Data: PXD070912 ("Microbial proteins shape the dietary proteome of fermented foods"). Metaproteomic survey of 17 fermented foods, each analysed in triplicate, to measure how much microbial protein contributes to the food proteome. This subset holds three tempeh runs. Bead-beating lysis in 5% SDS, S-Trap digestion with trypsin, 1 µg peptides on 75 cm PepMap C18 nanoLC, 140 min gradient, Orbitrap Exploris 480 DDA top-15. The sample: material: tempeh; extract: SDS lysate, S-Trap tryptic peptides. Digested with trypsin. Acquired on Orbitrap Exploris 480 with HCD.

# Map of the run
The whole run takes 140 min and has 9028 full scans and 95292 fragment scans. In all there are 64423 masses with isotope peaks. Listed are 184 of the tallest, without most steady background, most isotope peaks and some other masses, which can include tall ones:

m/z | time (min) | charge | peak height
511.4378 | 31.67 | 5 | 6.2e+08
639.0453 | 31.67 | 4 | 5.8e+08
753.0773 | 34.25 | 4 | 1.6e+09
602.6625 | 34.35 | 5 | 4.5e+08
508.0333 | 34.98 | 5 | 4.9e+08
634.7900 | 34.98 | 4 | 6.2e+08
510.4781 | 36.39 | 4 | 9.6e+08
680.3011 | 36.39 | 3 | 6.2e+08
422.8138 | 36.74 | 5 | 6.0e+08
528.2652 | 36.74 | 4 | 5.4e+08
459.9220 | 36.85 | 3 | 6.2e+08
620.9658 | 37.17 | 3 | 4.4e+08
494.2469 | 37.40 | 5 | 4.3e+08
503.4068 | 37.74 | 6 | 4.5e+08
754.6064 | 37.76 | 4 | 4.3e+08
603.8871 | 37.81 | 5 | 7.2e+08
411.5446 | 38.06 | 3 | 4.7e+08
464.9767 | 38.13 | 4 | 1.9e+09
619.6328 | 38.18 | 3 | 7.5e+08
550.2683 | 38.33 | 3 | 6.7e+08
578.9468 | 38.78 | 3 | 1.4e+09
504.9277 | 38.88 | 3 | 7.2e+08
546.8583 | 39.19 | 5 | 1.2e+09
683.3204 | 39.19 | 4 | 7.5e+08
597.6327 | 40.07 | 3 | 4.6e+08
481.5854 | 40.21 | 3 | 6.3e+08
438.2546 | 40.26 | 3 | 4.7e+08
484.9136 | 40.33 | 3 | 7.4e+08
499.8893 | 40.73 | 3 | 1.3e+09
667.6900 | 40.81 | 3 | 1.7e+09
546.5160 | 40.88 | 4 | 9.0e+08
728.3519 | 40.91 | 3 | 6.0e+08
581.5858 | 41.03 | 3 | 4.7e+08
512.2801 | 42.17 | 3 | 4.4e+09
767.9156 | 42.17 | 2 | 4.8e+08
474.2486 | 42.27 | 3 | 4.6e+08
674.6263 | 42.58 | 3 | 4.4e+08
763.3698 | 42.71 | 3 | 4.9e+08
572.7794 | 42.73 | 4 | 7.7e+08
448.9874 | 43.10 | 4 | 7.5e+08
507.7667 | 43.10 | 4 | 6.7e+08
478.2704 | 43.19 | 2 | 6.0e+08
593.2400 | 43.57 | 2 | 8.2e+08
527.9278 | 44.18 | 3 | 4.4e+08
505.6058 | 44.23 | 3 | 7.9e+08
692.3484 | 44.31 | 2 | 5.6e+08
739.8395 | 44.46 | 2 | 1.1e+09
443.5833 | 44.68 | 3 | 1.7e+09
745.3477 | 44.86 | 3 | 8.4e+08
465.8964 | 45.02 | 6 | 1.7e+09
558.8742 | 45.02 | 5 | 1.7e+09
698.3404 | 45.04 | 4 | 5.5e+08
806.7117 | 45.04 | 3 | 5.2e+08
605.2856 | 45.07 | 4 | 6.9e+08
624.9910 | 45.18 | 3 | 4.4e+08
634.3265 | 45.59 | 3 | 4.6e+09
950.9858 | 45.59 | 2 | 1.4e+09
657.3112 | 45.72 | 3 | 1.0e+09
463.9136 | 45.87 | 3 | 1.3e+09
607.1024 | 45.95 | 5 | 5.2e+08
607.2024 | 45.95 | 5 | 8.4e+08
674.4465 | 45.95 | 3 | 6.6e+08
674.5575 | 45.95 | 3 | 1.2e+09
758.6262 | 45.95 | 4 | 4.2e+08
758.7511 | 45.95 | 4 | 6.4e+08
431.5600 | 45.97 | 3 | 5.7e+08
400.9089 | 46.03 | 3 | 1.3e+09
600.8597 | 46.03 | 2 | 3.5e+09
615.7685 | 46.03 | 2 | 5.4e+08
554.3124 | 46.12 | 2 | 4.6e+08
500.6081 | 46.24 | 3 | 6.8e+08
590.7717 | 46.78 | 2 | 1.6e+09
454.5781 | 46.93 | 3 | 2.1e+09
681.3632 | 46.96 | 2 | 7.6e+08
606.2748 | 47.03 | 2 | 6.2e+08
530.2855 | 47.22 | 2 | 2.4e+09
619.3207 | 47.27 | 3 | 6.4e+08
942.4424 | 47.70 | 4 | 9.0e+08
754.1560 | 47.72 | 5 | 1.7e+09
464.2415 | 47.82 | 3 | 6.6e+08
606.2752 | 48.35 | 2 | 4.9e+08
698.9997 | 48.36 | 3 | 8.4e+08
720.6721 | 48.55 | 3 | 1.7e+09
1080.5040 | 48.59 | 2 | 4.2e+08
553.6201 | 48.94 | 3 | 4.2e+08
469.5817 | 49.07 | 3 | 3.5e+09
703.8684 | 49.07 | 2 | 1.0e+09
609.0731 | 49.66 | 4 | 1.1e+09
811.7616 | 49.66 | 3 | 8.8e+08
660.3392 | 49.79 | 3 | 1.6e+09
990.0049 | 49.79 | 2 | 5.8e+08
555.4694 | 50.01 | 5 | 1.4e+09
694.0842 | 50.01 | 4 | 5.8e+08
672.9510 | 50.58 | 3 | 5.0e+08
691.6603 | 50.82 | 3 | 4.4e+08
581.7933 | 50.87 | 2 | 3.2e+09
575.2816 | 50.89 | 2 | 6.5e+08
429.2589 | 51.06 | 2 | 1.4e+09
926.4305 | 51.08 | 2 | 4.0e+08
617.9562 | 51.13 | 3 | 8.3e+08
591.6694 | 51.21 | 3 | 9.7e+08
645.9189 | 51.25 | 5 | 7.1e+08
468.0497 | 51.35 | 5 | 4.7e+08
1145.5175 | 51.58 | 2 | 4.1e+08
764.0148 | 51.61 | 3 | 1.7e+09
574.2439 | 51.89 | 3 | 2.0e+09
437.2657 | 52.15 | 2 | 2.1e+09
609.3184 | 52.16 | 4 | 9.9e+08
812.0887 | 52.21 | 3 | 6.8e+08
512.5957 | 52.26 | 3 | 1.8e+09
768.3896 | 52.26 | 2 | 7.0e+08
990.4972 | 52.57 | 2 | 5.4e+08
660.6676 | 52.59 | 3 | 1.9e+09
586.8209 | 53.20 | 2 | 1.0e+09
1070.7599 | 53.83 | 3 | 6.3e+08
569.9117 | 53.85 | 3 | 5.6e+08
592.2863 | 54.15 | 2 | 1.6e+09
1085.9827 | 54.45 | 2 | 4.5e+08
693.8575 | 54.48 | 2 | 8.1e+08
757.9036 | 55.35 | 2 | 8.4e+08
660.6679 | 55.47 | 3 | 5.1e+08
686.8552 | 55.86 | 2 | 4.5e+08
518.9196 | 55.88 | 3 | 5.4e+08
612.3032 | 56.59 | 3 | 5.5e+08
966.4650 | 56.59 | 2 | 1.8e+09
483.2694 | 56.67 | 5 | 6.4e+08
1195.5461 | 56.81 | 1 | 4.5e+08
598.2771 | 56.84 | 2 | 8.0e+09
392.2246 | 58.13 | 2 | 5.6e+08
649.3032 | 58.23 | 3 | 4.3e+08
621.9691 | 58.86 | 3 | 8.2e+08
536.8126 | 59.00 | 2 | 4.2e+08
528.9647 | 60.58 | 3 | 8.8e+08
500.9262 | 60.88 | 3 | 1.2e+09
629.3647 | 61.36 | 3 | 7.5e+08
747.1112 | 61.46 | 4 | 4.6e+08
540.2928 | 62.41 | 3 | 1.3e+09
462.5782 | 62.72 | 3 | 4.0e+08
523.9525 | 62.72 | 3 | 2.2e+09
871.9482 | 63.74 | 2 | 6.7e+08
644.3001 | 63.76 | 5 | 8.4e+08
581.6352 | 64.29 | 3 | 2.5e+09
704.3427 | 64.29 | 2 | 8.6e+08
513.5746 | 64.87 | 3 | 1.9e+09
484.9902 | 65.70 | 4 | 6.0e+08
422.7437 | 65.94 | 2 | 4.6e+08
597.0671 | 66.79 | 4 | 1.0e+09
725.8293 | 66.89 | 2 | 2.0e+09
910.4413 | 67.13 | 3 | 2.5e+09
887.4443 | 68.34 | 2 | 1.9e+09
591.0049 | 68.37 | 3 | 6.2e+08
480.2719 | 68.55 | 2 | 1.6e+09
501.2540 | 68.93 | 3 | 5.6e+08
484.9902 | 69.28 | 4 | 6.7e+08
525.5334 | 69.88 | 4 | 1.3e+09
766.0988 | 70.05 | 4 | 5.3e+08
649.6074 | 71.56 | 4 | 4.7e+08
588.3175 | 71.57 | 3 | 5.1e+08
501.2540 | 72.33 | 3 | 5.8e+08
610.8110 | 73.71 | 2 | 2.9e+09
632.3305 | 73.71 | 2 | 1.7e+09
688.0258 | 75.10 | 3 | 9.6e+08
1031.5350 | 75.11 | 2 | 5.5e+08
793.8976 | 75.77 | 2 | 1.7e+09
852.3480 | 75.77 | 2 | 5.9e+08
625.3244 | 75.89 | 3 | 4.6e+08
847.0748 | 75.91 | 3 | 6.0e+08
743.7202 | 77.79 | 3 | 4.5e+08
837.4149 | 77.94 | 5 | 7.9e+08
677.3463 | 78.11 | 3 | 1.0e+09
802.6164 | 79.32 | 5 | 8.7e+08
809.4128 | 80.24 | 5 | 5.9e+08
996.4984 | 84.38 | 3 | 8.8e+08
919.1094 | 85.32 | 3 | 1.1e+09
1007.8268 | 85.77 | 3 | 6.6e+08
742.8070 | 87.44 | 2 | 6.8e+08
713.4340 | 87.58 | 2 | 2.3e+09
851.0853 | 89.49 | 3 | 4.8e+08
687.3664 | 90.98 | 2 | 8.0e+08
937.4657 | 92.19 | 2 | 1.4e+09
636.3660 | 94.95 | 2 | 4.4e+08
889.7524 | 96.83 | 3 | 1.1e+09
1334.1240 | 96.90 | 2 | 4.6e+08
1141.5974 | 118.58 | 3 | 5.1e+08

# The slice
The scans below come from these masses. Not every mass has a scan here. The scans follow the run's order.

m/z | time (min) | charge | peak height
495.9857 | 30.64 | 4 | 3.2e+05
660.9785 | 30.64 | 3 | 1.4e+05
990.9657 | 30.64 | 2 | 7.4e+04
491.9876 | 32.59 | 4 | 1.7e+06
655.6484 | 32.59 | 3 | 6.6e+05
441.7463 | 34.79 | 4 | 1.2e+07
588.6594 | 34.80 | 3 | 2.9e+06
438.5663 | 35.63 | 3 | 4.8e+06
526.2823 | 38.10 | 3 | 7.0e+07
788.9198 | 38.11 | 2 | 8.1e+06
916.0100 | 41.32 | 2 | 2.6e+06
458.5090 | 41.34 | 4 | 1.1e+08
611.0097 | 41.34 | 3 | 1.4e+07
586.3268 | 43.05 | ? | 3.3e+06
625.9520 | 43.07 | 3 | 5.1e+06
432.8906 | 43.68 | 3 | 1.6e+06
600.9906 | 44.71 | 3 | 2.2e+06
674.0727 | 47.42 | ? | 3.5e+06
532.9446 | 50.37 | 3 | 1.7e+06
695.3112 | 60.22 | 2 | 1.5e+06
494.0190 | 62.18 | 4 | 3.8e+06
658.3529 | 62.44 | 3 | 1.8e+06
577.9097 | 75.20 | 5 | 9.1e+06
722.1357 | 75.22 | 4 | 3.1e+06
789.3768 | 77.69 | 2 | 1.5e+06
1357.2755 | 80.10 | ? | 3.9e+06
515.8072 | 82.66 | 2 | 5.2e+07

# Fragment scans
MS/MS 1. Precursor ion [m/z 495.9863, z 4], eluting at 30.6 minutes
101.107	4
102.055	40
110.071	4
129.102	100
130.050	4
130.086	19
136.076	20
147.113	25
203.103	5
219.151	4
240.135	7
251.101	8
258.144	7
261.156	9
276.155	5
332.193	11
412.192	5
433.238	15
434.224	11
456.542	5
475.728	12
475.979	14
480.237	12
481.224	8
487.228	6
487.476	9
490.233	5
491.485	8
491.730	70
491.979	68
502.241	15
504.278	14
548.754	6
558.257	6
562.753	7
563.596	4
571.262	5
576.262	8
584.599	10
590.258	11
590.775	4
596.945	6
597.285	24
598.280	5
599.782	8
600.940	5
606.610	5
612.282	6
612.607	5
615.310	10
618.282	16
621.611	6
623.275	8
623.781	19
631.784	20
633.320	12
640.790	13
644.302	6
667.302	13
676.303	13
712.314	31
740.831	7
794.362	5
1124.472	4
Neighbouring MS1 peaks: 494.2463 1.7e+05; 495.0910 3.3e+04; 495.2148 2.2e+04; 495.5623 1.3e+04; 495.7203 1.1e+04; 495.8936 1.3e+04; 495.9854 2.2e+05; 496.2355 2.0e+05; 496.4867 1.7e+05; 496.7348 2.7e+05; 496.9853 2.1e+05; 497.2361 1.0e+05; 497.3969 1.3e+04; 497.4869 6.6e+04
Ion assignments:
- y1 +K, 147.113
- y2 +E, 276.155
- y4 +SA, 434.224
- y5 +Y, 597.285
- y6 +D, 712.314
- y8^2 +YK, 502.241
- y11^2 +GGE, 623.781
- y15^3, 584.599
- y16^3 +T, 618.282
- b10^2, 571.262
- b16^3, 612.282
- y1-H2O, 129.102
- y1-NH3, 130.086
- y2-H2O, 258.144
- y7-NH3^2, 412.192
- y9-NH3^2, 558.257
- b9-NH3^2, 481.224
- b10-NH3^2, 562.753
- a1, 101.107
- prec-H2O^4, 491.485
- prec-NH3^4, 491.730
- immonium E, 102.055
- immonium Y, 136.076
- prec-NH3^4 13C, 491.979
Putative peptide: KTTM[+15.9949]EKGGEYKDYSAEK 99%
Another precursor seems to contribute: KEETKEM[+15.9949]ASETAEATANK (4+), giving y2 261.156, y3 332.193, y4 433.238, y5 504.278, y6 633.320

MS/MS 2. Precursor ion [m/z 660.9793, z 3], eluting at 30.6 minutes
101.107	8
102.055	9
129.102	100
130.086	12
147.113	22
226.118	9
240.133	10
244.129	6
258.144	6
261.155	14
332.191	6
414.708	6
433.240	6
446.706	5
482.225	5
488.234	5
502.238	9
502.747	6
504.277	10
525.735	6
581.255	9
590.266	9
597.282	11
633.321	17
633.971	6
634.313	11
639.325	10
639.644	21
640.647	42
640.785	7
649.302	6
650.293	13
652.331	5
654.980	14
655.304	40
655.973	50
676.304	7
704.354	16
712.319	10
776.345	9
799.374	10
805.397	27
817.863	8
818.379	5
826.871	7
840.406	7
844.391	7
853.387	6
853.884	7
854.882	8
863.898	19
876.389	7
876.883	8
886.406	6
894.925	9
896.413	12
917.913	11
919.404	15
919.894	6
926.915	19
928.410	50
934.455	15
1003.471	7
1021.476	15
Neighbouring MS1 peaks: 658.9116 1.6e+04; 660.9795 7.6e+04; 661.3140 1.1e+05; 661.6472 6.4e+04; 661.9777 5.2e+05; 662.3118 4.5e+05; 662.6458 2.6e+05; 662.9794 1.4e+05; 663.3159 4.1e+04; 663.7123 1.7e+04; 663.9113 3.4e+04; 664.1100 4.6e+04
The same neutral mass as scan 1, at another charge and at about the same time. Shared peaks include scan 1's y1, y5, y6 and y8^2.
Ion assignments:
- y1 +K, 147.113
- y5, 597.282
- y6 +D, 712.319
- y7 +K, 840.406
- y8 +Y, 1003.471
- y8^2, 502.238
- y15^2, 876.389
- y16^2 +T, 926.915
- b14^2, 817.863
- b15^2 +A, 853.387
- b16^2 +E, 917.913
- y1-H2O, 129.102
- y1-NH3, 130.086
- y2-H2O, 258.144
- b15-H2O^2, 844.391
- a1, 101.107
- prec-CH4SO^3, 639.644
- prec-H2O^3, 654.980
- prec-NH3^3, 655.304
- immonium E, 102.055
- b15^2 13C, 853.884
- y15^2 13C, 876.883
Putative peptide: KTTM[+15.9949]EKGGEYKDYSAEK 99%
Another precursor seems to contribute: KEETKEM[+15.9949]ASETAEATANK (3+), giving y2 261.155, y3 332.191, y4 433.240, b4 488.234, y5 504.277, y6 633.321, y7 704.354, y8 805.397, y10 1021.476

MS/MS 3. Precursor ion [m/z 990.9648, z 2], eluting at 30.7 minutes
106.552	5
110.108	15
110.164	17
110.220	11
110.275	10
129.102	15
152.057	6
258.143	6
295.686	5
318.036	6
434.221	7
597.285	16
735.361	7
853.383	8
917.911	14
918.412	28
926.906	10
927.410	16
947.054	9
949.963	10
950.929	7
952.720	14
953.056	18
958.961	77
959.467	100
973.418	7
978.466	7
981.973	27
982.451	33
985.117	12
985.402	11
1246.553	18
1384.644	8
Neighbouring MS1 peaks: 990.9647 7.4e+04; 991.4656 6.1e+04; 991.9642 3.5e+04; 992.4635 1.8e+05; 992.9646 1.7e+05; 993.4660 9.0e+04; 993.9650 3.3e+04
Same neutral mass as scan 2, in a different charge state and at about the same time. Shared peaks include scan 2's b15^2, b16^2, y5 and y16^2.
Ion assignments:
- y4, 434.221
- y5 +Y, 597.285
- y11, 1246.553
- y16^2, 926.906
- b6, 735.361
- b9 +GGE, 978.466
- b12 +YKD, 1384.644
- b15^2 +YSA, 853.383
- b16^2 +E, 917.911
- y1-H2O, 129.102
- y2-H2O, 258.143
- y16-NH3^2, 918.412
- prec-CH4SO^2, 958.961
- prec-H2O^2, 981.973
- prec-NH3^2, 982.451
- y16^2 13C, 927.410
- prec-CH4SO^2 13C, 959.467
Putative peptide: KTTM[+15.9949]EKGGEYKDYSAEK 90%

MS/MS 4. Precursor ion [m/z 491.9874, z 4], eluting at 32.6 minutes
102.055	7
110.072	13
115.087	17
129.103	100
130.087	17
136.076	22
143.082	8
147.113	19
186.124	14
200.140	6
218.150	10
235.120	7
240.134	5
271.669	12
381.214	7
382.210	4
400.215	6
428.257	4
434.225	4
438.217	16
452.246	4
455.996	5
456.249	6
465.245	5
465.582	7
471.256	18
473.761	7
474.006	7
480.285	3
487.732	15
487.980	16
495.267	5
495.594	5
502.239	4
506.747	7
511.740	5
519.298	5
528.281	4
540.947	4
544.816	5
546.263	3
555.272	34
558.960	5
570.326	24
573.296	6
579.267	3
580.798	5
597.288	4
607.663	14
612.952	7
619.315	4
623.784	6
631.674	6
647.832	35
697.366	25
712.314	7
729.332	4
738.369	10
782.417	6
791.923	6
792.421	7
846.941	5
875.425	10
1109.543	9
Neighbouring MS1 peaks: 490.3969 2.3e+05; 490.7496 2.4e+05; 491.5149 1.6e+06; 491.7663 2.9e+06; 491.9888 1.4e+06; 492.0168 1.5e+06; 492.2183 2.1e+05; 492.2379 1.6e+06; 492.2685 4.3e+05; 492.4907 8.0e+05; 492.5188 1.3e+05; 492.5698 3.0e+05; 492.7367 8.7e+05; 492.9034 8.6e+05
Compared with scan 2, the neutral mass is about 16.00 Da lighter. Shared peaks include scan 2's y1, y5, y6 and y8^2.
Ion assignments:
- y1 +K, 147.113
- y4 +SAE, 434.225
- y5 +Y, 597.288
- y6 +D, 712.314
- y8^2 +YK, 502.239
- y11^2 +GGE, 623.784
- y15^3, 579.267
- y16^3 +T, 612.952
- y1-H2O, 129.103
- y1-NH3, 130.087
- prec-NH3^4, 487.732
- immonium E, 102.055
- immonium Y, 136.076
- prec-NH3^4 13C, 487.980
Putative peptide: KTTMEKGGEYKDYSAEK 98%
Another precursor seems to contribute: AAKEAVVGKPHHEEVYAK (4+), giving b2 143.082, y2 218.150, y3 381.214, b5 471.256, y4 480.285, b6 570.326, y6 738.369, y7 875.425, y9 1109.543

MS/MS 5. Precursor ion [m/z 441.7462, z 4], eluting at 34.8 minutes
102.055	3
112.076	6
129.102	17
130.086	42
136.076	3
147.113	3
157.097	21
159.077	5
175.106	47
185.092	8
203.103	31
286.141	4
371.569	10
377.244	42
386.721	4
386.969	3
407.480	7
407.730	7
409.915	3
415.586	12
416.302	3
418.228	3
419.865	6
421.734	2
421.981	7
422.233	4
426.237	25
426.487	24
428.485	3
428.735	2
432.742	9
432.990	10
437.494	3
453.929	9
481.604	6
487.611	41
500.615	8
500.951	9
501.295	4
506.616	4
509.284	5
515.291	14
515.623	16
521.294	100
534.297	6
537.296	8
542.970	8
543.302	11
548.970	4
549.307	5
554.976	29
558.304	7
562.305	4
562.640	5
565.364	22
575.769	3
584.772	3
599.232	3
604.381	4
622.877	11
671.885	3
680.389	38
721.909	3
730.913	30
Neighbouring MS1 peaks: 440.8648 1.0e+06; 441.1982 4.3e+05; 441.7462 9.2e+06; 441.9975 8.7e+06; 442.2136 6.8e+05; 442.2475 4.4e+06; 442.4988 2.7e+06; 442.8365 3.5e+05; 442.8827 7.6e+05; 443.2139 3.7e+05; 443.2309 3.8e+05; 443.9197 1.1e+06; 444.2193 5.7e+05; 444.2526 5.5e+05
Ion assignments:
- y3 +LKR, 416.302
- y5 +ST, 604.381
- y9^2, 565.364
- y9^3, 377.244
- y10^2 +D, 622.877
- y10^3, 415.586
- y11^2 +D, 680.389
- y11^3, 453.929
- y12^2 +T, 730.913
- y12^3, 487.611
- y13^3 +T, 521.294
- y14^3 +T, 554.976
- b2 +TT, 203.103
- y12-H2O^2, 721.909
- b2-H2O, 185.092
- b3-H2O, 286.141
- a2, 175.106
- prec-NH3^4, 437.494
Putative peptide: TTTTDDKRLQSTLKR 99%

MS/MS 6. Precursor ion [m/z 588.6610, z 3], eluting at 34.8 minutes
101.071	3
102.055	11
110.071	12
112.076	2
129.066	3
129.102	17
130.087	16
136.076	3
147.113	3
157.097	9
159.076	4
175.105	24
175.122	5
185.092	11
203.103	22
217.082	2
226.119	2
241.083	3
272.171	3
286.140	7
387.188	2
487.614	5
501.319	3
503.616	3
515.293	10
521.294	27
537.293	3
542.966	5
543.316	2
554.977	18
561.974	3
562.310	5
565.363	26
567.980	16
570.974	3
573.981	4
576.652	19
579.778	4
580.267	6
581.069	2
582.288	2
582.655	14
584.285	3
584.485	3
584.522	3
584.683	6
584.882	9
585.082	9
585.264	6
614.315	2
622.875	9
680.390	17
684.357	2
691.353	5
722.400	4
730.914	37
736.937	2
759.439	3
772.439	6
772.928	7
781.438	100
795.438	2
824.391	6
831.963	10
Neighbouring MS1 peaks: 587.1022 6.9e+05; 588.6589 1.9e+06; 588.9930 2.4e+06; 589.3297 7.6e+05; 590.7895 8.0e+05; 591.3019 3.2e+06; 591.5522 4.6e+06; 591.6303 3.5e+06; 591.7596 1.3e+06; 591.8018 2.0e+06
The same neutral mass as scan 5, at another charge and at about the same time. Recurring here: scan 5's b2, y9^2, y10^2, y11^2, y12^2, y12^3, y13^3 and y14^3.
Ion assignments:
- y1 +R, 175.122
- y8^2, 501.319
- y9^2 +K, 565.363
- y10^2 +D, 622.875
- y11^2 +D, 680.390
- y12^2 +T, 730.914
- y12^3, 487.614
- y13^2 +T, 781.438
- y13^3, 521.294
- y14^2 +T, 831.963
- y14^3, 554.977
- b2 +TT, 203.103
- b14^2, 795.438
- y12-NH3^2, 722.400
- y13-H2O^2, 772.439
- y13-NH3^2, 772.928
- b2-H2O, 185.092
- b3-H2O, 286.140
- b4-H2O, 387.188
- prec-H2O^3, 582.655
- internal TD, 217.082
- immonium Q, 101.071
Putative peptide: TTTTDDKRLQSTLKR 99%

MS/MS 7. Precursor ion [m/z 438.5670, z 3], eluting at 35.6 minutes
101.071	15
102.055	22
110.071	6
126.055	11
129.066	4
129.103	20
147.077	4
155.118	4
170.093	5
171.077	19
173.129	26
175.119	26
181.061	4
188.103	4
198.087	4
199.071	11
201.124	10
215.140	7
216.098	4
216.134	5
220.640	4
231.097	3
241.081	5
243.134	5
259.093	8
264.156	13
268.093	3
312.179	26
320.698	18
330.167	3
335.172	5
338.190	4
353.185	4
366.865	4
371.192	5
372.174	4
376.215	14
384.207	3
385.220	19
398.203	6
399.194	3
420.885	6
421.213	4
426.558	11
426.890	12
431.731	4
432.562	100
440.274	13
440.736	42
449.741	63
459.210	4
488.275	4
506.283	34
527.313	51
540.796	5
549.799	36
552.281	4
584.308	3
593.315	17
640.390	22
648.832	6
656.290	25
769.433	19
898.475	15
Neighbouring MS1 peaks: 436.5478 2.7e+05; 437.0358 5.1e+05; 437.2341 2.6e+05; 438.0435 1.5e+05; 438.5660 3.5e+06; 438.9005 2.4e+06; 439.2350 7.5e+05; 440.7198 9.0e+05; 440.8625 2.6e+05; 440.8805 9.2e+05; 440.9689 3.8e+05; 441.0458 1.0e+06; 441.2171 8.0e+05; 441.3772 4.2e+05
Ion assignments:
- y1 +R, 175.119
- y2 +H, 312.179
- y3 +K, 440.274
- y3^2, 220.640
- y4^2 +S, 264.156
- y5 +I, 640.390
- y5^2, 320.698
- y6 +E, 769.433
- y6^2, 385.220
- y7 +E, 898.475
- y7^2, 449.741
- y8^2 +L, 506.283
- y9^2 +S, 549.799
- y10^2 +S, 593.315
- b2 +QS, 216.098
- y6-H2O^2, 376.215
- y7-H2O^2, 440.736
- y9-H2O^2, 540.796
- y10-H2O^2, 584.308
- b2-H2O, 198.087
- b2-NH3, 199.071
- b4-H2O, 398.203
- b6-H2O, 656.290
- a1, 101.071
- a2, 188.103
- prec-H2O^3, 432.562
- internal SL-CO, 173.129
- internal SL, 201.124
- internal LE-CO, 215.140
- internal SK, 216.134
- internal EE-CO, 231.097
- internal EE-H2O, 241.081
- internal LE, 243.134
- internal EE, 259.093
- internal SLE, 330.167
- internal LEE, 372.174
- internal SLEE, 459.210
- immonium E, 102.055
- immonium H, 110.071
Putative peptide: QSSLEEISKHR 99%

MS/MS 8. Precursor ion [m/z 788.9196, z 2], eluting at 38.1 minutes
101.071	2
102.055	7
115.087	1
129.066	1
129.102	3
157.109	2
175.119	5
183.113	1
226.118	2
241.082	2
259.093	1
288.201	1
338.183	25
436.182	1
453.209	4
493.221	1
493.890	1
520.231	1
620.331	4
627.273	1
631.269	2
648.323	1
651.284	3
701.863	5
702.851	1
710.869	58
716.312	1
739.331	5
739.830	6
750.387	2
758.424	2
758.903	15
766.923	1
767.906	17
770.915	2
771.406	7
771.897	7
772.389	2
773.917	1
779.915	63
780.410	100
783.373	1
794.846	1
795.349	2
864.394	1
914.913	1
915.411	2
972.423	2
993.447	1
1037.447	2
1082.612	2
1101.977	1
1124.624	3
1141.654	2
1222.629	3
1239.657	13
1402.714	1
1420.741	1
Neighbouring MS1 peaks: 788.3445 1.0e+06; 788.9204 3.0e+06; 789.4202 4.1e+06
Ion assignments:
- y1 +R, 175.119
- y2 +Y, 338.183
- y3 +D, 453.209
- y11, 1420.741
- y11^2, 710.869
- b9, 1124.624
- b10 +D, 1239.657
- b10^2, 620.331
- b11 +Y, 1402.714
- b11^2, 701.863
- y1-H2O, 157.109
- y3-NH3, 436.182
- b10-NH3, 1222.629
- prec-H2O^2, 779.915
- prec-NH3^2, 780.410
- immonium Q, 101.071
Putative peptide: RSQQLQNLRDYR 90%

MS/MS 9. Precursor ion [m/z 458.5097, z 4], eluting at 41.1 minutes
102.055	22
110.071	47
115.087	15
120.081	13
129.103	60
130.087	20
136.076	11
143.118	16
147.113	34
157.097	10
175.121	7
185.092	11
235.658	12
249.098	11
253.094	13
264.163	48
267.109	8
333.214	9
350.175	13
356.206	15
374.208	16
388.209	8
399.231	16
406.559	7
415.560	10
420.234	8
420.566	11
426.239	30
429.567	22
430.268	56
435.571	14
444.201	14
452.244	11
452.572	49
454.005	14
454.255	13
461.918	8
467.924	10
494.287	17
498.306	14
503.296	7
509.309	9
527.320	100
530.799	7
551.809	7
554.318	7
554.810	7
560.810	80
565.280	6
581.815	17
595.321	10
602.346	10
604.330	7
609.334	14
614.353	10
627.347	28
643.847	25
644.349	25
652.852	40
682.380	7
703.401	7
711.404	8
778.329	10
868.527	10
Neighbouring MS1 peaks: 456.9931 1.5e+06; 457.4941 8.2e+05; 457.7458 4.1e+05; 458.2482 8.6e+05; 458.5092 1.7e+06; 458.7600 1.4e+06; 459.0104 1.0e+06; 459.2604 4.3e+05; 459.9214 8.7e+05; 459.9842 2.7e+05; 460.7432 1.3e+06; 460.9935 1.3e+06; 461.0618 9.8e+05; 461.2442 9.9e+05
Ion assignments:
- y1 +K, 147.113
- y3 +SV, 333.214
- y4 +P, 430.268
- y5 +P, 527.320
- y5^2, 264.163
- y6 +S, 614.353
- y7 +P, 711.404
- y7^2, 356.206
- b4, 498.306
- b5 +E, 627.347
- b7 +LK, 868.527
- b8^2 +H, 503.296
- b9^2 +D, 560.810
- b9^3, 374.208
- b10^2 +P, 609.334
- b10^3, 406.559
- b11^2 +S, 652.852
- b11^3, 435.571
- b12^3 +P, 467.924
- y1-H2O, 129.103
- y1-NH3, 130.087
- y5-H2O, 509.309
- b8-H2O^2, 494.287
- b9-H2O^2, 551.809
- b11-H2O^2, 643.847
- prec-H2O^4, 454.005
- prec-NH3^4, 454.255
- internal PS-CO, 157.097
- internal PS, 185.092
- internal HD, 253.094
- immonium E, 102.055
- immonium H, 110.071
- b11-H2O^2 13C, 644.349
Putative peptide: LREVELKHDPSPPSVK 99%

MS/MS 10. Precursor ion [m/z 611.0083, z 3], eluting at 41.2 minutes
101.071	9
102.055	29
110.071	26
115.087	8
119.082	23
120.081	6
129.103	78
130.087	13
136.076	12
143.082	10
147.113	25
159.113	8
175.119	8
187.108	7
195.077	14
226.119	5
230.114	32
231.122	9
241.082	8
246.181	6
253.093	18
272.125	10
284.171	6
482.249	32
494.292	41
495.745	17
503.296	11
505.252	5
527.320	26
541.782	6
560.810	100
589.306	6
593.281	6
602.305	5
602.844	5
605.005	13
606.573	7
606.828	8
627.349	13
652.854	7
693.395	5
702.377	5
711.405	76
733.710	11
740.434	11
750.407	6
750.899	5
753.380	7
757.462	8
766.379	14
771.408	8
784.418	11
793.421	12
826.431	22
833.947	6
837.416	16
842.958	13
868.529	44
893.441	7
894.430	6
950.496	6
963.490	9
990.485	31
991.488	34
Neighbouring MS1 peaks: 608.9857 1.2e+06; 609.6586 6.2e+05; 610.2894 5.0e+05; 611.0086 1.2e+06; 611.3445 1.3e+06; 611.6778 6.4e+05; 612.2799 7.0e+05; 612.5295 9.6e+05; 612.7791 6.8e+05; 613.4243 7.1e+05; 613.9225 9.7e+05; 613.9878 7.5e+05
The same neutral mass as scan 9, at another charge and at about the same time. The peaks in common include scan 9's b5, b7, b8^2, b9^2, b11^2, y1, y5 and y7.
Ion assignments:
- y1 +K, 147.113
- y2 +V, 246.181
- y5 +PPS, 527.320
- y7 +PS, 711.405
- y8 +D, 826.431
- y9 +H, 963.490
- y9^2, 482.249
- y11^2 +LK, 602.844
- b5, 627.349
- b6 +L, 740.434
- b7 +K, 868.529
- b8^2 +H, 503.296
- b9^2 +D, 560.810
- b11^2 +PS, 652.854
- b14^2 +PPS, 793.421
- b15^2 +V, 842.958
- y1-H2O, 129.103
- y1-NH3, 130.087
- y7-H2O, 693.395
- b8-H2O^2, 494.292
- b14-H2O^2, 784.418
- b15-H2O^2, 833.947
- prec-H2O^3, 605.005
- internal SV-CO, 159.113
- internal SV, 187.108
- internal HD, 253.093
- immonium E, 102.055
- immonium H, 110.071
Putative peptide: LREVELKHDPSPPSVK 99%

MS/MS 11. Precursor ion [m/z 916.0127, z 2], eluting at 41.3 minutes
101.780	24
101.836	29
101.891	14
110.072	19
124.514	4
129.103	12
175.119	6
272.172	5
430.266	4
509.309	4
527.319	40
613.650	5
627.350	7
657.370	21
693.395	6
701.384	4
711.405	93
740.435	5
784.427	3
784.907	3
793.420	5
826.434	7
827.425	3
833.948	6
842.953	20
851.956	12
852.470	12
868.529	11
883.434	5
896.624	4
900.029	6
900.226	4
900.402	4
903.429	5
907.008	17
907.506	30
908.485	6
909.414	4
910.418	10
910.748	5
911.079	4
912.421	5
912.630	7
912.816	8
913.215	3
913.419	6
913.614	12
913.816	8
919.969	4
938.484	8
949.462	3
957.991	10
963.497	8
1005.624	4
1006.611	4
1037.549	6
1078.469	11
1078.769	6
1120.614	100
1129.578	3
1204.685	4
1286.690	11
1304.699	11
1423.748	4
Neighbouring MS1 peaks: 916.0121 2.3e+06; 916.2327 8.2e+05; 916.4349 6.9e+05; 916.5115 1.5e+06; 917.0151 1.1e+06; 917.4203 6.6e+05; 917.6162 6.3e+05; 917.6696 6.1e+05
Same neutral mass as scan 9, in a different charge state and at about the same time. The peaks in common include scan 9's b5, b7, y4, y5 and y7.
Ion assignments:
- y4, 430.266
- y5 +P, 527.319
- y7 +PS, 711.405
- y8 +D, 826.434
- y9 +H, 963.497
- y11 +LK, 1204.685
- b5, 627.350
- b6 +L, 740.435
- b7 +K, 868.529
- b9 +HD, 1120.614
- b11 +PS, 1304.699
- b12^2 +P, 701.384
- b14^2 +PS, 793.420
- b15^2 +V, 842.953
- y1-H2O, 129.103
- y5-H2O, 509.309
- y7-H2O, 693.395
- b11-H2O, 1286.690
- b14-H2O^2, 784.427
- b14-NH3^2, 784.907
- b15-H2O^2, 833.948
- prec-H2O^2, 907.008
- prec-NH3^2, 907.506
- immonium H, 110.072
Putative peptide: LREVELKHDPSPPSVK 99%

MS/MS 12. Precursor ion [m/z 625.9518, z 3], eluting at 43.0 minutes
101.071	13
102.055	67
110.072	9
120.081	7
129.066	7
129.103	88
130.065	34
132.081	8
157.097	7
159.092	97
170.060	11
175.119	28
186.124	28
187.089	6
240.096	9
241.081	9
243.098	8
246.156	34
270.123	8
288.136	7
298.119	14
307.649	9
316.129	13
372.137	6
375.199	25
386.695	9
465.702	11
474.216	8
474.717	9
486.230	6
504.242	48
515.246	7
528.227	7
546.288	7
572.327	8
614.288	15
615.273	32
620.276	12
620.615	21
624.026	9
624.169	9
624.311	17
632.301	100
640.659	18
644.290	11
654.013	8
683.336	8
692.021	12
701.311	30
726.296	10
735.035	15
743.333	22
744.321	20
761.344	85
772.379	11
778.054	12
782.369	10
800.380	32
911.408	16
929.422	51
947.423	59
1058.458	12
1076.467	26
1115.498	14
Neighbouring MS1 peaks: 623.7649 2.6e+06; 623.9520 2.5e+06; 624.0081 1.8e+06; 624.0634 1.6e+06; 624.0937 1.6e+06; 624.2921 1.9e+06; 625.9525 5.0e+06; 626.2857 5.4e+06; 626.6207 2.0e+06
Ion assignments:
- y1 +R, 175.119
- y2 +A, 246.156
- y3 +E, 375.199
- y4 +E, 504.242
- y5 +Q, 632.301
- y6 +E, 761.344
- y7 +W, 947.423
- y7^2, 474.216
- y8 +E, 1076.467
- b2 +GK, 186.124
- b5 +SP[+15.9949]E, 515.246
- b6 +E, 644.290
- b7 +G, 701.311
- b8 +V, 800.380
- b9 +E, 929.422
- b10 +W, 1115.498
- y4-H2O, 486.230
- y5-H2O, 614.288
- y5-NH3, 615.273
- y5-H2O^2, 307.649
- y6-H2O, 743.333
- y6-NH3, 744.321
- y7-NH3^2, 465.702
- y8-H2O, 1058.458
- b8-H2O, 782.369
- b9-H2O, 911.408
- prec-NH3^3, 620.276
- internal GV-CO, 129.103
- internal GV, 157.097
- internal P[+15.9949]E, 243.098
- internal EW-CO, 288.136
- internal EW-H2O, 298.119
- internal EW, 316.129
- internal P[+15.9949]EEGV, 528.227
- immonium Q, 101.071
- immonium E, 102.055
- immonium W, 159.092
- y7^2 13C, 474.717
- prec-NH3^3 13C, 620.615
Putative peptide: GKSP[+15.9949]EEGVEWEQEEAR 70%

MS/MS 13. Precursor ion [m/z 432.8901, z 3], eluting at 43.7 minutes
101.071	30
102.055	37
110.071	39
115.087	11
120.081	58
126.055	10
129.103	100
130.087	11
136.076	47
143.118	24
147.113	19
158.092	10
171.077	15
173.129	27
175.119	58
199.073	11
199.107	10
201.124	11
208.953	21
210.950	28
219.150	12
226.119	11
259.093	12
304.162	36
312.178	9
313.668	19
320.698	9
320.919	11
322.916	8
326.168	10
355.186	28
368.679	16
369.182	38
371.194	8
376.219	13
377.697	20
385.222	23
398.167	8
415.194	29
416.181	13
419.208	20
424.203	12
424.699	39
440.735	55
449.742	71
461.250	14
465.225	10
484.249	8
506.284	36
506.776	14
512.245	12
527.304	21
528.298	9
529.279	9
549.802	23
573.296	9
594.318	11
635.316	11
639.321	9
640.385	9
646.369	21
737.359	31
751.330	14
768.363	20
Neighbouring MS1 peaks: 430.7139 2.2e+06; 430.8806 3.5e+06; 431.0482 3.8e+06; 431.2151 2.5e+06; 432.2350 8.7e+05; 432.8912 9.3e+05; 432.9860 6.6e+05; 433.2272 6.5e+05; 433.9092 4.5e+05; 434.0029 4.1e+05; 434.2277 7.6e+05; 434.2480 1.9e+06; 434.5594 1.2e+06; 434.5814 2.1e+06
Relative to scan 7, the neutral mass is about 17.03 Da lighter. The peaks in common include that scan's y1, y2, y5, y5^2, y6^2, y7^2, y8^2 and y9^2. Moved by the same mass: scan 7's b2 to 199.073.
Ion assignments:
- y1 +R, 175.119
- y2 +H, 312.178
- y4 +SK, 527.304
- y5 +I, 640.385
- y5^2, 320.698
- y6^2 +E, 385.222
- y7^2 +E, 449.742
- y8^2 +L, 506.284
- y9^2 +S, 549.802
- b2 +[-17.0265]-QS, 199.073
- y1-NH3, 158.092
- y6-H2O^2, 376.219
- y7-H2O^2, 440.735
- b9-H2O^2, 484.249
- a2, 171.077
- immonium Q, 101.071
- immonium E, 102.055
- immonium H, 110.071
Putative peptide: [-17.0265]-QSSLEEISKHR 99%

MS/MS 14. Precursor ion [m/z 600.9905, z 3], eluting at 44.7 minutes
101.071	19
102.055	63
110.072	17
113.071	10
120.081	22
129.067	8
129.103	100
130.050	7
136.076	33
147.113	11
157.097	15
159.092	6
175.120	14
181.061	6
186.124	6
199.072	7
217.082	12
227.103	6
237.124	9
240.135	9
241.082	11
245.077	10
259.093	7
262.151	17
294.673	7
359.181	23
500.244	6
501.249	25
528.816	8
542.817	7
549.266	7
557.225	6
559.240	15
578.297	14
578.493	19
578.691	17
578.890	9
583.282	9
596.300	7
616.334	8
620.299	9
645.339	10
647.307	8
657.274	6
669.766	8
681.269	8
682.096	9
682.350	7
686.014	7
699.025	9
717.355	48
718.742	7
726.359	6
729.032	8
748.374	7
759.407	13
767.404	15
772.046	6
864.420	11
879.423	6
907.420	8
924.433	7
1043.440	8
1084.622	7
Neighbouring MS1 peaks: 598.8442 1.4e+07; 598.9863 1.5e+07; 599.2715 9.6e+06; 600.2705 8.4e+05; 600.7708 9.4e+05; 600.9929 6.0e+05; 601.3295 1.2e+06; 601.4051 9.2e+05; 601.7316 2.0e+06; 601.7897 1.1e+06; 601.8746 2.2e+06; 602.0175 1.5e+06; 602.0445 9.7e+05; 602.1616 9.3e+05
Ion assignments:
- y1 +R, 175.120
- y2 +S, 262.151
- y5 +ATD, 549.266
- y6 +A, 620.299
- y7 +P, 717.355
- y7^2, 359.181
- y8 +F, 864.420
- b2 +AG, 129.067
- b11, 1084.622
- b11^2, 542.817
- a2, 101.071
- internal PAA, 240.135
- immonium E, 102.055
- immonium F, 120.081
Putative peptide: AGGKLGKPEVFPAATDSR 90%

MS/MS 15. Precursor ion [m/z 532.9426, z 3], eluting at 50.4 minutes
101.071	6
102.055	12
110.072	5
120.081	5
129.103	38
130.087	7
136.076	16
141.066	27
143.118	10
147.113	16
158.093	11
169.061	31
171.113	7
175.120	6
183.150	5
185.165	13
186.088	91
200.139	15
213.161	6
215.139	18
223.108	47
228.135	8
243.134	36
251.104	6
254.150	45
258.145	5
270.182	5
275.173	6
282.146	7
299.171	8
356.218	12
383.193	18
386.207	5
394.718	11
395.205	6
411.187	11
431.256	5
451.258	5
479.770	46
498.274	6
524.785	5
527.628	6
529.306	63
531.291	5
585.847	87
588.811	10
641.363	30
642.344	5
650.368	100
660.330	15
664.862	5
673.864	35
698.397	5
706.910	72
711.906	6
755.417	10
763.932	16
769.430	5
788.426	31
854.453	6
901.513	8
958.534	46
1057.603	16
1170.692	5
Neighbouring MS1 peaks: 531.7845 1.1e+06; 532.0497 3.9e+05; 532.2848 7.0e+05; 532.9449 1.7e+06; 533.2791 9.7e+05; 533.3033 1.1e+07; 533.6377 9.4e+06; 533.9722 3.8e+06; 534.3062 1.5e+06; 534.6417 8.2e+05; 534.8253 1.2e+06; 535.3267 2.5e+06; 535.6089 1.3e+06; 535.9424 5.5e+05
Ion assignments:
- y1 +R, 175.120
- y7^2, 431.256
- y10^2 +EAD, 588.811
- y12^2 +GL, 673.864
- b2 +SY, 251.104
- y1-NH3, 158.093
- y8-H2O^2, 479.770
- y12-H2O^2, 664.862
- a2, 223.108
- immonium E, 102.055
- immonium H, 110.072
- immonium Y, 136.076
Putative peptide: SYGLEADHTVHLVR 60%

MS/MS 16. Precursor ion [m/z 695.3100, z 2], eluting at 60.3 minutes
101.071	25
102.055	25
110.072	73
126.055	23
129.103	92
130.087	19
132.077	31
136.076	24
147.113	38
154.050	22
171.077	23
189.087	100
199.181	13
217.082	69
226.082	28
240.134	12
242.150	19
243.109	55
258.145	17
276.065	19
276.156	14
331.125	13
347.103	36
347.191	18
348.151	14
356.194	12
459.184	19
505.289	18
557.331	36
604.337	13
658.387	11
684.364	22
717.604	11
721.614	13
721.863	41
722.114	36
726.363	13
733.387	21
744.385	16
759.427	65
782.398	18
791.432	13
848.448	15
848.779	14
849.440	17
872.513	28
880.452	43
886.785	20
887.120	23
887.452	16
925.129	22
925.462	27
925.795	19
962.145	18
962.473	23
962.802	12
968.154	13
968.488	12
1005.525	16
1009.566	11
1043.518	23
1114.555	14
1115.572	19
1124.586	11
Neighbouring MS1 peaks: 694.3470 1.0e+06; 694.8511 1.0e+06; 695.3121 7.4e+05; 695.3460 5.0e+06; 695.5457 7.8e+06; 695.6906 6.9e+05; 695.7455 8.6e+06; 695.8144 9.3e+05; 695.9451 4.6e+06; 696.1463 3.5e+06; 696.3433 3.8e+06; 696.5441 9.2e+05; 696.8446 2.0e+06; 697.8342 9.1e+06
Ion assignments:
- y5, 604.337
- y6 +E, 733.387
- y7 +F, 880.452
- y8 +Y, 1043.518
- y9 +A, 1114.555
- b2 +C[+57.0215]D, 276.065
- b3 +A, 347.103
- immonium Q, 101.071
- immonium E, 102.055
- immonium Y, 136.076
Putative peptide: C[+57.0215]DAYFETIQSR 90%

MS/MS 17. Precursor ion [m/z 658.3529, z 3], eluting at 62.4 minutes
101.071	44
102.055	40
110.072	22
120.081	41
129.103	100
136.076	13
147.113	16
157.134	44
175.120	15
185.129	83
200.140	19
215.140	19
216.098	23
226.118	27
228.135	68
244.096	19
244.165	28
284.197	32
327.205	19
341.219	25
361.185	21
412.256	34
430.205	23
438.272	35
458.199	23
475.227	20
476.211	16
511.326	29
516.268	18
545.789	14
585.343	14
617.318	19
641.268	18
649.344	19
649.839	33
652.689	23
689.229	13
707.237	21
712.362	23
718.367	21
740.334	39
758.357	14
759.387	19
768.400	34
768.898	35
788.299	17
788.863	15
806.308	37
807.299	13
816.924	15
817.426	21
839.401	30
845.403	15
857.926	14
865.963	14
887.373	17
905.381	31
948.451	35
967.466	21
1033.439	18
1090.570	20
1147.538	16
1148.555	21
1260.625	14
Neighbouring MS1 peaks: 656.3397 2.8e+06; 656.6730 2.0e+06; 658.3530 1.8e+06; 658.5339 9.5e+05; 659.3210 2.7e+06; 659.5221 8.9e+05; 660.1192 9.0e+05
Ion assignments:
- y1 +K, 147.113
- y2 +P, 244.165
- y3 +P, 341.219
- y4 +P, 438.272
- y5 +F, 585.343
- y15^2, 865.963
- b8, 948.451
- b10 +QA, 1147.538
- b11 +L, 1260.625
- b13^2 +KF, 768.400
- b14^2 +P, 816.924
- y1-H2O, 129.103
- b13-H2O^2, 759.387
- a1, 102.055
- a2, 215.140
- prec-NH3^3, 652.689
- internal RTDG, 430.205
- immonium Q, 101.071
- immonium F, 120.081
- b13^2 13C, 768.898
- b14^2 13C, 817.426
Putative peptide: EIFRTDGEQALKFPPPK 99%
Another precursor seems to contribute: NEQAGLVGHQDVTDITGDHGVTVTETTFHGR (5+), giving y1 175.120, y4 516.268, y5 617.318, b7 712.362, y6 718.367

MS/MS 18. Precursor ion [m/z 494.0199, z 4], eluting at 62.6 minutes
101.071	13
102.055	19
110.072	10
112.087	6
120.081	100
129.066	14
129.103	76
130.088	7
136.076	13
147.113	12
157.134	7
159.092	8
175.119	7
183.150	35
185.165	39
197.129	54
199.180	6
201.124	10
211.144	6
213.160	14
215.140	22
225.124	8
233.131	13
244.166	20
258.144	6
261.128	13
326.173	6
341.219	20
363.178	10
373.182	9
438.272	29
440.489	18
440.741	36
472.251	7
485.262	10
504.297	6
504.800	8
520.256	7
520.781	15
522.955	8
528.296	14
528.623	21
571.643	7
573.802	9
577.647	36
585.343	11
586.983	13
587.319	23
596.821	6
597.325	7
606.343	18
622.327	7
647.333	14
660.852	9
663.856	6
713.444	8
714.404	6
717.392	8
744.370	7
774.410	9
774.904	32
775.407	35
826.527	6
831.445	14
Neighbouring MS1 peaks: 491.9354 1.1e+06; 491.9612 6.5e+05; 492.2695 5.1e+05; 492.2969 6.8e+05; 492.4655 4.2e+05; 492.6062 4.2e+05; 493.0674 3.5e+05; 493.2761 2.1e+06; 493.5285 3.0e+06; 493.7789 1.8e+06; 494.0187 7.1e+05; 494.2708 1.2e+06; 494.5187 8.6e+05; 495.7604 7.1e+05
The same neutral mass as scan 17, in a different charge state and at about the same time. The peaks in common include that scan's y1, y2, y3, y4 and y5.
Ion assignments:
- y1 +K, 147.113
- y2 +P, 244.166
- y3 +P, 341.219
- y4 +P, 438.272
- y5 +F, 585.343
- y7 +LK, 826.527
- y11^2, 606.343
- y12^2 +D, 663.856
- y14^3 +RT, 528.623
- y15^3 +F, 577.647
- y1-H2O, 129.103
- y1-NH3, 130.088
- y9-NH3^2, 504.800
- b2-H2O, 225.124
- b4-H2O, 528.296
- b6-H2O, 744.370
- b6-NH3^2, 373.182
- a1, 102.055
- a2, 215.140
- internal FRTD, 520.256
- immonium Q, 101.071
- immonium R-NH3, 112.087
- immonium F, 120.081
Putative peptide: EIFRTDGEQALKFPPPK 99%

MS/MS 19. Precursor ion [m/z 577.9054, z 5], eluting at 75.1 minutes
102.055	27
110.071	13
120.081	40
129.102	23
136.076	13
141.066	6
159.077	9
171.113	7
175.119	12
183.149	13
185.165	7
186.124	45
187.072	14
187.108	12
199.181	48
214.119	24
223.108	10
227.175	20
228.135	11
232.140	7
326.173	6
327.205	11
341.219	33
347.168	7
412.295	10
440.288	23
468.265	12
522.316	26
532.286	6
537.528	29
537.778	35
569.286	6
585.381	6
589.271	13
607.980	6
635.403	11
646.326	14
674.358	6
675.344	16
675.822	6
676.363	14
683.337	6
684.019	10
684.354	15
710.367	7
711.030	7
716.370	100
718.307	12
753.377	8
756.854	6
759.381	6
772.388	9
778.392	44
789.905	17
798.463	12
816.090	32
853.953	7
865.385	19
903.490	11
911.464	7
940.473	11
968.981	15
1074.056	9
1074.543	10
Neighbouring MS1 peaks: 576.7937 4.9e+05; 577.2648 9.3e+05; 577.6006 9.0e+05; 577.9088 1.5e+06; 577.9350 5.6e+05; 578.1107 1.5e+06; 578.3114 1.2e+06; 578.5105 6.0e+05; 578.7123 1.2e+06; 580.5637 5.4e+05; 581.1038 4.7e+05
Ion assignments:
- y1 +R, 175.119
- y4 +PIH, 522.316
- y5 +L, 635.403
- y6 +Y, 798.463
- y7^2 +H, 468.265
- y13^2, 789.905
- y14^2 +K, 853.953
- y15^2 +D, 911.464
- y15^3, 607.980
- y16^2 +D, 968.981
- y16^3, 646.326
- y17^3 +I, 684.019
- y18^2 +P, 1074.056
- y18^3, 716.370
- y19^3 +E, 759.381
- y20^3 +G, 778.392
- y21^3 +I, 816.090
- b2 +II, 227.175
- b3 +N, 341.219
- b4 +V, 440.288
- b13-NH3^2, 674.358
- a2, 199.181
- a4, 412.295
- internal GE-CO, 159.077
- internal IG, 171.113
- internal KG, 186.124
- internal GE, 187.072
- internal NV, 214.119
- internal IN, 228.135
- internal PID, 326.173
- internal INV, 327.205
- immonium E, 102.055
- immonium H, 110.071
- immonium Y, 136.076
- y17^3 13C, 684.354
Putative peptide: IINVIGEPIDDKGEINTEHYLPIHR 90%

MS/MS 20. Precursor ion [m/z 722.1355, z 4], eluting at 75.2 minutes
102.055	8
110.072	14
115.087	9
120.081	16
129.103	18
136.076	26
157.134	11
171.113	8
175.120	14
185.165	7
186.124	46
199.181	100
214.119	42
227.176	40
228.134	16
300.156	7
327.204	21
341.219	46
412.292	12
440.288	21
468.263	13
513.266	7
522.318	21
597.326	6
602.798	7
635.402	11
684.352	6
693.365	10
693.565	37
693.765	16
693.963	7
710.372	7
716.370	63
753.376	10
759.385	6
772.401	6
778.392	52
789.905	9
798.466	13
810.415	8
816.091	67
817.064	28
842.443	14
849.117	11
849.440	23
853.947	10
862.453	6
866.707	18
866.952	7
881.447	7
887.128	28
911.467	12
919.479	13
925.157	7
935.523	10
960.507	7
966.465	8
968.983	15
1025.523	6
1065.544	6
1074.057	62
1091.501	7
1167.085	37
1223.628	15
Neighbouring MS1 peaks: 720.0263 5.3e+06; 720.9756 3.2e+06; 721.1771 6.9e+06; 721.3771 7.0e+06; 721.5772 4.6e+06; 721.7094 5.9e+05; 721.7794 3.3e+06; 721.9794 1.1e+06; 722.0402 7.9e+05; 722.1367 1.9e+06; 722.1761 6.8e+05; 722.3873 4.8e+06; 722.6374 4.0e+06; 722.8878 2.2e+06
Same neutral mass as scan 19, in a different charge state and at about the same time. Recurring here: scan 19's y13^2, y14^2, y16^2, y18^2, y18^3, y19^3, y20^3 and y21^3.
Ion assignments:
- y1 +R, 175.120
- y4 +PIH, 522.318
- y5 +L, 635.402
- y6 +Y, 798.466
- y7 +H, 935.523
- y7^2, 468.263
- y13^2, 789.905
- y14^2 +K, 853.947
- y16^2 +DD, 968.983
- y17^2 +I, 1025.523
- y18^2 +P, 1074.057
- y18^3, 716.370
- y19^3 +E, 759.385
- y20^2 +G, 1167.085
- y20^3, 778.392
- y21^2 +I, 1223.628
- y21^3, 816.091
- y22^3 +V, 849.117
- y23^3 +N, 887.128
- b2 +II, 227.176
- b3 +N, 341.219
- b4 +V, 440.288
- y18-NH3^2, 1065.544
- a2, 199.181
- a4, 412.292
- internal IG, 171.113
- internal KG, 186.124
- internal NV, 214.119
- internal IN, 228.134
- internal IGE, 300.156
- internal INV, 327.204
- immonium E, 102.055
- immonium H, 110.072
- immonium Y, 136.076
Putative peptide: IINVIGEPIDDKGEINTEHYLPIHR 99%

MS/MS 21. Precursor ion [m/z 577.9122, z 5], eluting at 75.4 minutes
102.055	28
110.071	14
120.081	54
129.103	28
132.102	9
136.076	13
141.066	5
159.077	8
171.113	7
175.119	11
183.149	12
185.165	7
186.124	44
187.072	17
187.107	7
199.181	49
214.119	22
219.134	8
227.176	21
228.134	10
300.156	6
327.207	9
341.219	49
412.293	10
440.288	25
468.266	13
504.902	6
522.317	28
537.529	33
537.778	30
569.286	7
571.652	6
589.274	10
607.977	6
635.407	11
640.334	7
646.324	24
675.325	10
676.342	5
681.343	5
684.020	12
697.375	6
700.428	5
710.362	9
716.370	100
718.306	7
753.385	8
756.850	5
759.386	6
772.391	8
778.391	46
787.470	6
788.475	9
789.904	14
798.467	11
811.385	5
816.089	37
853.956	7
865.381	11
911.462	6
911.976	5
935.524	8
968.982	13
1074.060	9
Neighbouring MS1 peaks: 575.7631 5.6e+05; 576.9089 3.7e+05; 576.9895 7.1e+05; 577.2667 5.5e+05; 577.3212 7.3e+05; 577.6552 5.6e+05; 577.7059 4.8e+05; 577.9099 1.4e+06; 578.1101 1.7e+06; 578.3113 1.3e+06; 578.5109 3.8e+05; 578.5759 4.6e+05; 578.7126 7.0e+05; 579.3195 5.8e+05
The same neutral mass as scan 20, at another charge and at about the same time. Shared peaks include scan 20's y13^2, y14^2, y16^2, y18^2, y18^3, y19^3, y20^3 and y21^3.
Ion assignments:
- y1 +R, 175.119
- y4 +PIH, 522.317
- y5 +L, 635.407
- y6 +Y, 798.467
- y7 +H, 935.524
- y7^2, 468.266
- y10^2 +NTE, 640.334
- y13^2 +GEI, 789.904
- y14^2 +K, 853.956
- y15^2 +D, 911.462
- y15^3, 607.977
- y16^2 +D, 968.982
- y16^3, 646.324
- y17^3 +I, 684.020
- y18^2 +P, 1074.060
- y18^3, 716.370
- y19^3 +E, 759.386
- y20^3 +G, 778.391
- y21^3 +I, 816.089
- b2 +II, 227.176
- b3 +N, 341.219
- b4 +V, 440.288
- a2, 199.181
- a4, 412.293
- internal GE-CO, 159.077
- internal IG, 171.113
- internal KG, 186.124
- internal GE, 187.072
- internal NV, 214.119
- internal IN, 228.134
- internal IGE, 300.156
- immonium E, 102.055
- immonium H, 110.071
- immonium Y, 136.076
Putative peptide: IINVIGEPIDDKGEINTEHYLPIHR 99%

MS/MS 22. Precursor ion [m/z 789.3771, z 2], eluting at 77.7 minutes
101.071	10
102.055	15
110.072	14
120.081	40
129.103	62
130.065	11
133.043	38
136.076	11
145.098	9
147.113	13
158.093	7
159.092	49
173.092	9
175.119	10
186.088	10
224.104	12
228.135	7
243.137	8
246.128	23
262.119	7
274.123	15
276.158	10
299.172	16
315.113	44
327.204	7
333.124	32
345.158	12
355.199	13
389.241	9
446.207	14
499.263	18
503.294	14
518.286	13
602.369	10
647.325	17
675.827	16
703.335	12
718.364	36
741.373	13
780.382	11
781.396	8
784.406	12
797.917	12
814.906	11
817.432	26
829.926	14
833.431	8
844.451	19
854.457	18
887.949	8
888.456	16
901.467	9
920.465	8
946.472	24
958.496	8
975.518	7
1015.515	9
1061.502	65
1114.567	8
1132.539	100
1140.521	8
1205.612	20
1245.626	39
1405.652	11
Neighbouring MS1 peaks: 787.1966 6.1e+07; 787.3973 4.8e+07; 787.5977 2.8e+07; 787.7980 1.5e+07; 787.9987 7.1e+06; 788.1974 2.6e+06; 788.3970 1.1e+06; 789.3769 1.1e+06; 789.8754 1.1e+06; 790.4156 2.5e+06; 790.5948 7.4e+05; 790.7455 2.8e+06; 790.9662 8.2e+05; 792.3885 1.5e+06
Ion assignments:
- y1 +K, 147.113
- y2 +E, 276.158
- y3 +I, 389.241
- y4 +E, 518.286
- y5 +E, 647.325
- y6 +A, 718.364
- y7 +V, 817.432
- y8 +E, 946.472
- y9 +D, 1061.502
- y10 +A, 1132.539
- y11 +L, 1245.626
- y12 +C[+57.0215], 1405.652
- y12^2, 703.335
- b2 +AT, 173.092
- b3 +C[+57.0215], 333.124
- b4 +L, 446.207
- y1-H2O, 129.103
- b3-H2O, 315.113
- a2, 145.098
- internal C[+57.0215]L-CO, 246.128
- internal C[+57.0215]L, 274.123
- internal C[+57.0215]LA, 345.158
- immonium E, 102.055
- immonium C(cam), 133.043
Putative peptide: ATC[+57.0215]LADEVAEEIEK 99%

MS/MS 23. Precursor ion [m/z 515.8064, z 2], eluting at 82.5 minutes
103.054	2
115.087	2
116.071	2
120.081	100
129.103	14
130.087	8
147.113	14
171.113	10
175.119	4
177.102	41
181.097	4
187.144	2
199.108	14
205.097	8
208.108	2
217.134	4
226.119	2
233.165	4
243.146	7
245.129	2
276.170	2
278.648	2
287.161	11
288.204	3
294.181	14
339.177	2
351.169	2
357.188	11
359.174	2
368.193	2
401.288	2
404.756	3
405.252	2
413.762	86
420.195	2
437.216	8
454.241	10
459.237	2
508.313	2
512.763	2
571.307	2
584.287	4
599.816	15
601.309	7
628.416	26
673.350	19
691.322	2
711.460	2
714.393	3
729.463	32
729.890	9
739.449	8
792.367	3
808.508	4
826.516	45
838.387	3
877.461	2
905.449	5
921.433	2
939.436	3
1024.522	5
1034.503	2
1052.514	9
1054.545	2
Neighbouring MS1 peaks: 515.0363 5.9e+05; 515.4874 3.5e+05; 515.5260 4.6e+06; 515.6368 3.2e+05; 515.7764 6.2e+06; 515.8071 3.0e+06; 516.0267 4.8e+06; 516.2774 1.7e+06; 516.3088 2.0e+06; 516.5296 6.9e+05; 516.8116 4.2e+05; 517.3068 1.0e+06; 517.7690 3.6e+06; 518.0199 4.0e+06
Ion assignments:
- y1 +R, 175.119
- y2 +L, 288.204
- y3 +I, 401.288
- y5 +IN, 628.416
- y6 +T, 729.463
- y7 +P, 826.516
- y7^2, 413.762
- b2 +GF, 205.097
- y7-H2O, 808.508
- y7-H2O^2, 404.756
- y7-NH3^2, 405.252
- a2, 177.102
- internal PT-CO, 171.113
- internal PT-H2O, 181.097
- internal PT, 199.108
- internal FP-CO, 217.134
- internal FP, 245.129
- immonium F, 120.081
Putative peptide: GFPTINILR 99%

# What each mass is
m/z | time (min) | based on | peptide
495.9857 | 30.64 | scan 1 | KTTM[+15.9949]EKGGEYKDYSAEK
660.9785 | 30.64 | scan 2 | KTTM[+15.9949]EKGGEYKDYSAEK
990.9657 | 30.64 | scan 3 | KTTM[+15.9949]EKGGEYKDYSAEK
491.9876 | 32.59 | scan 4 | KTTMEKGGEYKDYSAEK
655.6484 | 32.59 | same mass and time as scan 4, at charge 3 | KTTMEKGGEYKDYSAEK
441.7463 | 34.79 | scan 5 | TTTTDDKRLQSTLKR
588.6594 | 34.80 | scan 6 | TTTTDDKRLQSTLKR
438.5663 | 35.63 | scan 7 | QSSLEEISKHR
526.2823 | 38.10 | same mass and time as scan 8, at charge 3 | RSQQLQNLRDYR
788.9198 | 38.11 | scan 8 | RSQQLQNLRDYR
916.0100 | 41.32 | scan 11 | LREVELKHDPSPPSVK
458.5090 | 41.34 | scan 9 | LREVELKHDPSPPSVK
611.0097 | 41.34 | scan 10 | LREVELKHDPSPPSVK
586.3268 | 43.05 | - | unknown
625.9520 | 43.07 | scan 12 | GKSP[+15.9949]EEGVEWEQEEAR (uncertain)
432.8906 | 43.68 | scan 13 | [-17.0265]-QSSLEEISKHR
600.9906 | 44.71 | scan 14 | AGGKLGKPEVFPAATDSR
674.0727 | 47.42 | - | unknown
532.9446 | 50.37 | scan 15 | SYGLEADHTVHLVR (uncertain)
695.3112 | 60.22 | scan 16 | C[+57.0215]DAYFETIQSR
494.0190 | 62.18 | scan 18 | EIFRTDGEQALKFPPPK
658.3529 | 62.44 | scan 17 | EIFRTDGEQALKFPPPK
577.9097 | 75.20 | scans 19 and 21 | IINVIGEPIDDKGEINTEHYLPIHR
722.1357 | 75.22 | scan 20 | IINVIGEPIDDKGEINTEHYLPIHR
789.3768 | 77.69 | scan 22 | ATC[+57.0215]LADEVAEEIEK
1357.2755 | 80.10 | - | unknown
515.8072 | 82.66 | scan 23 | GFPTINILR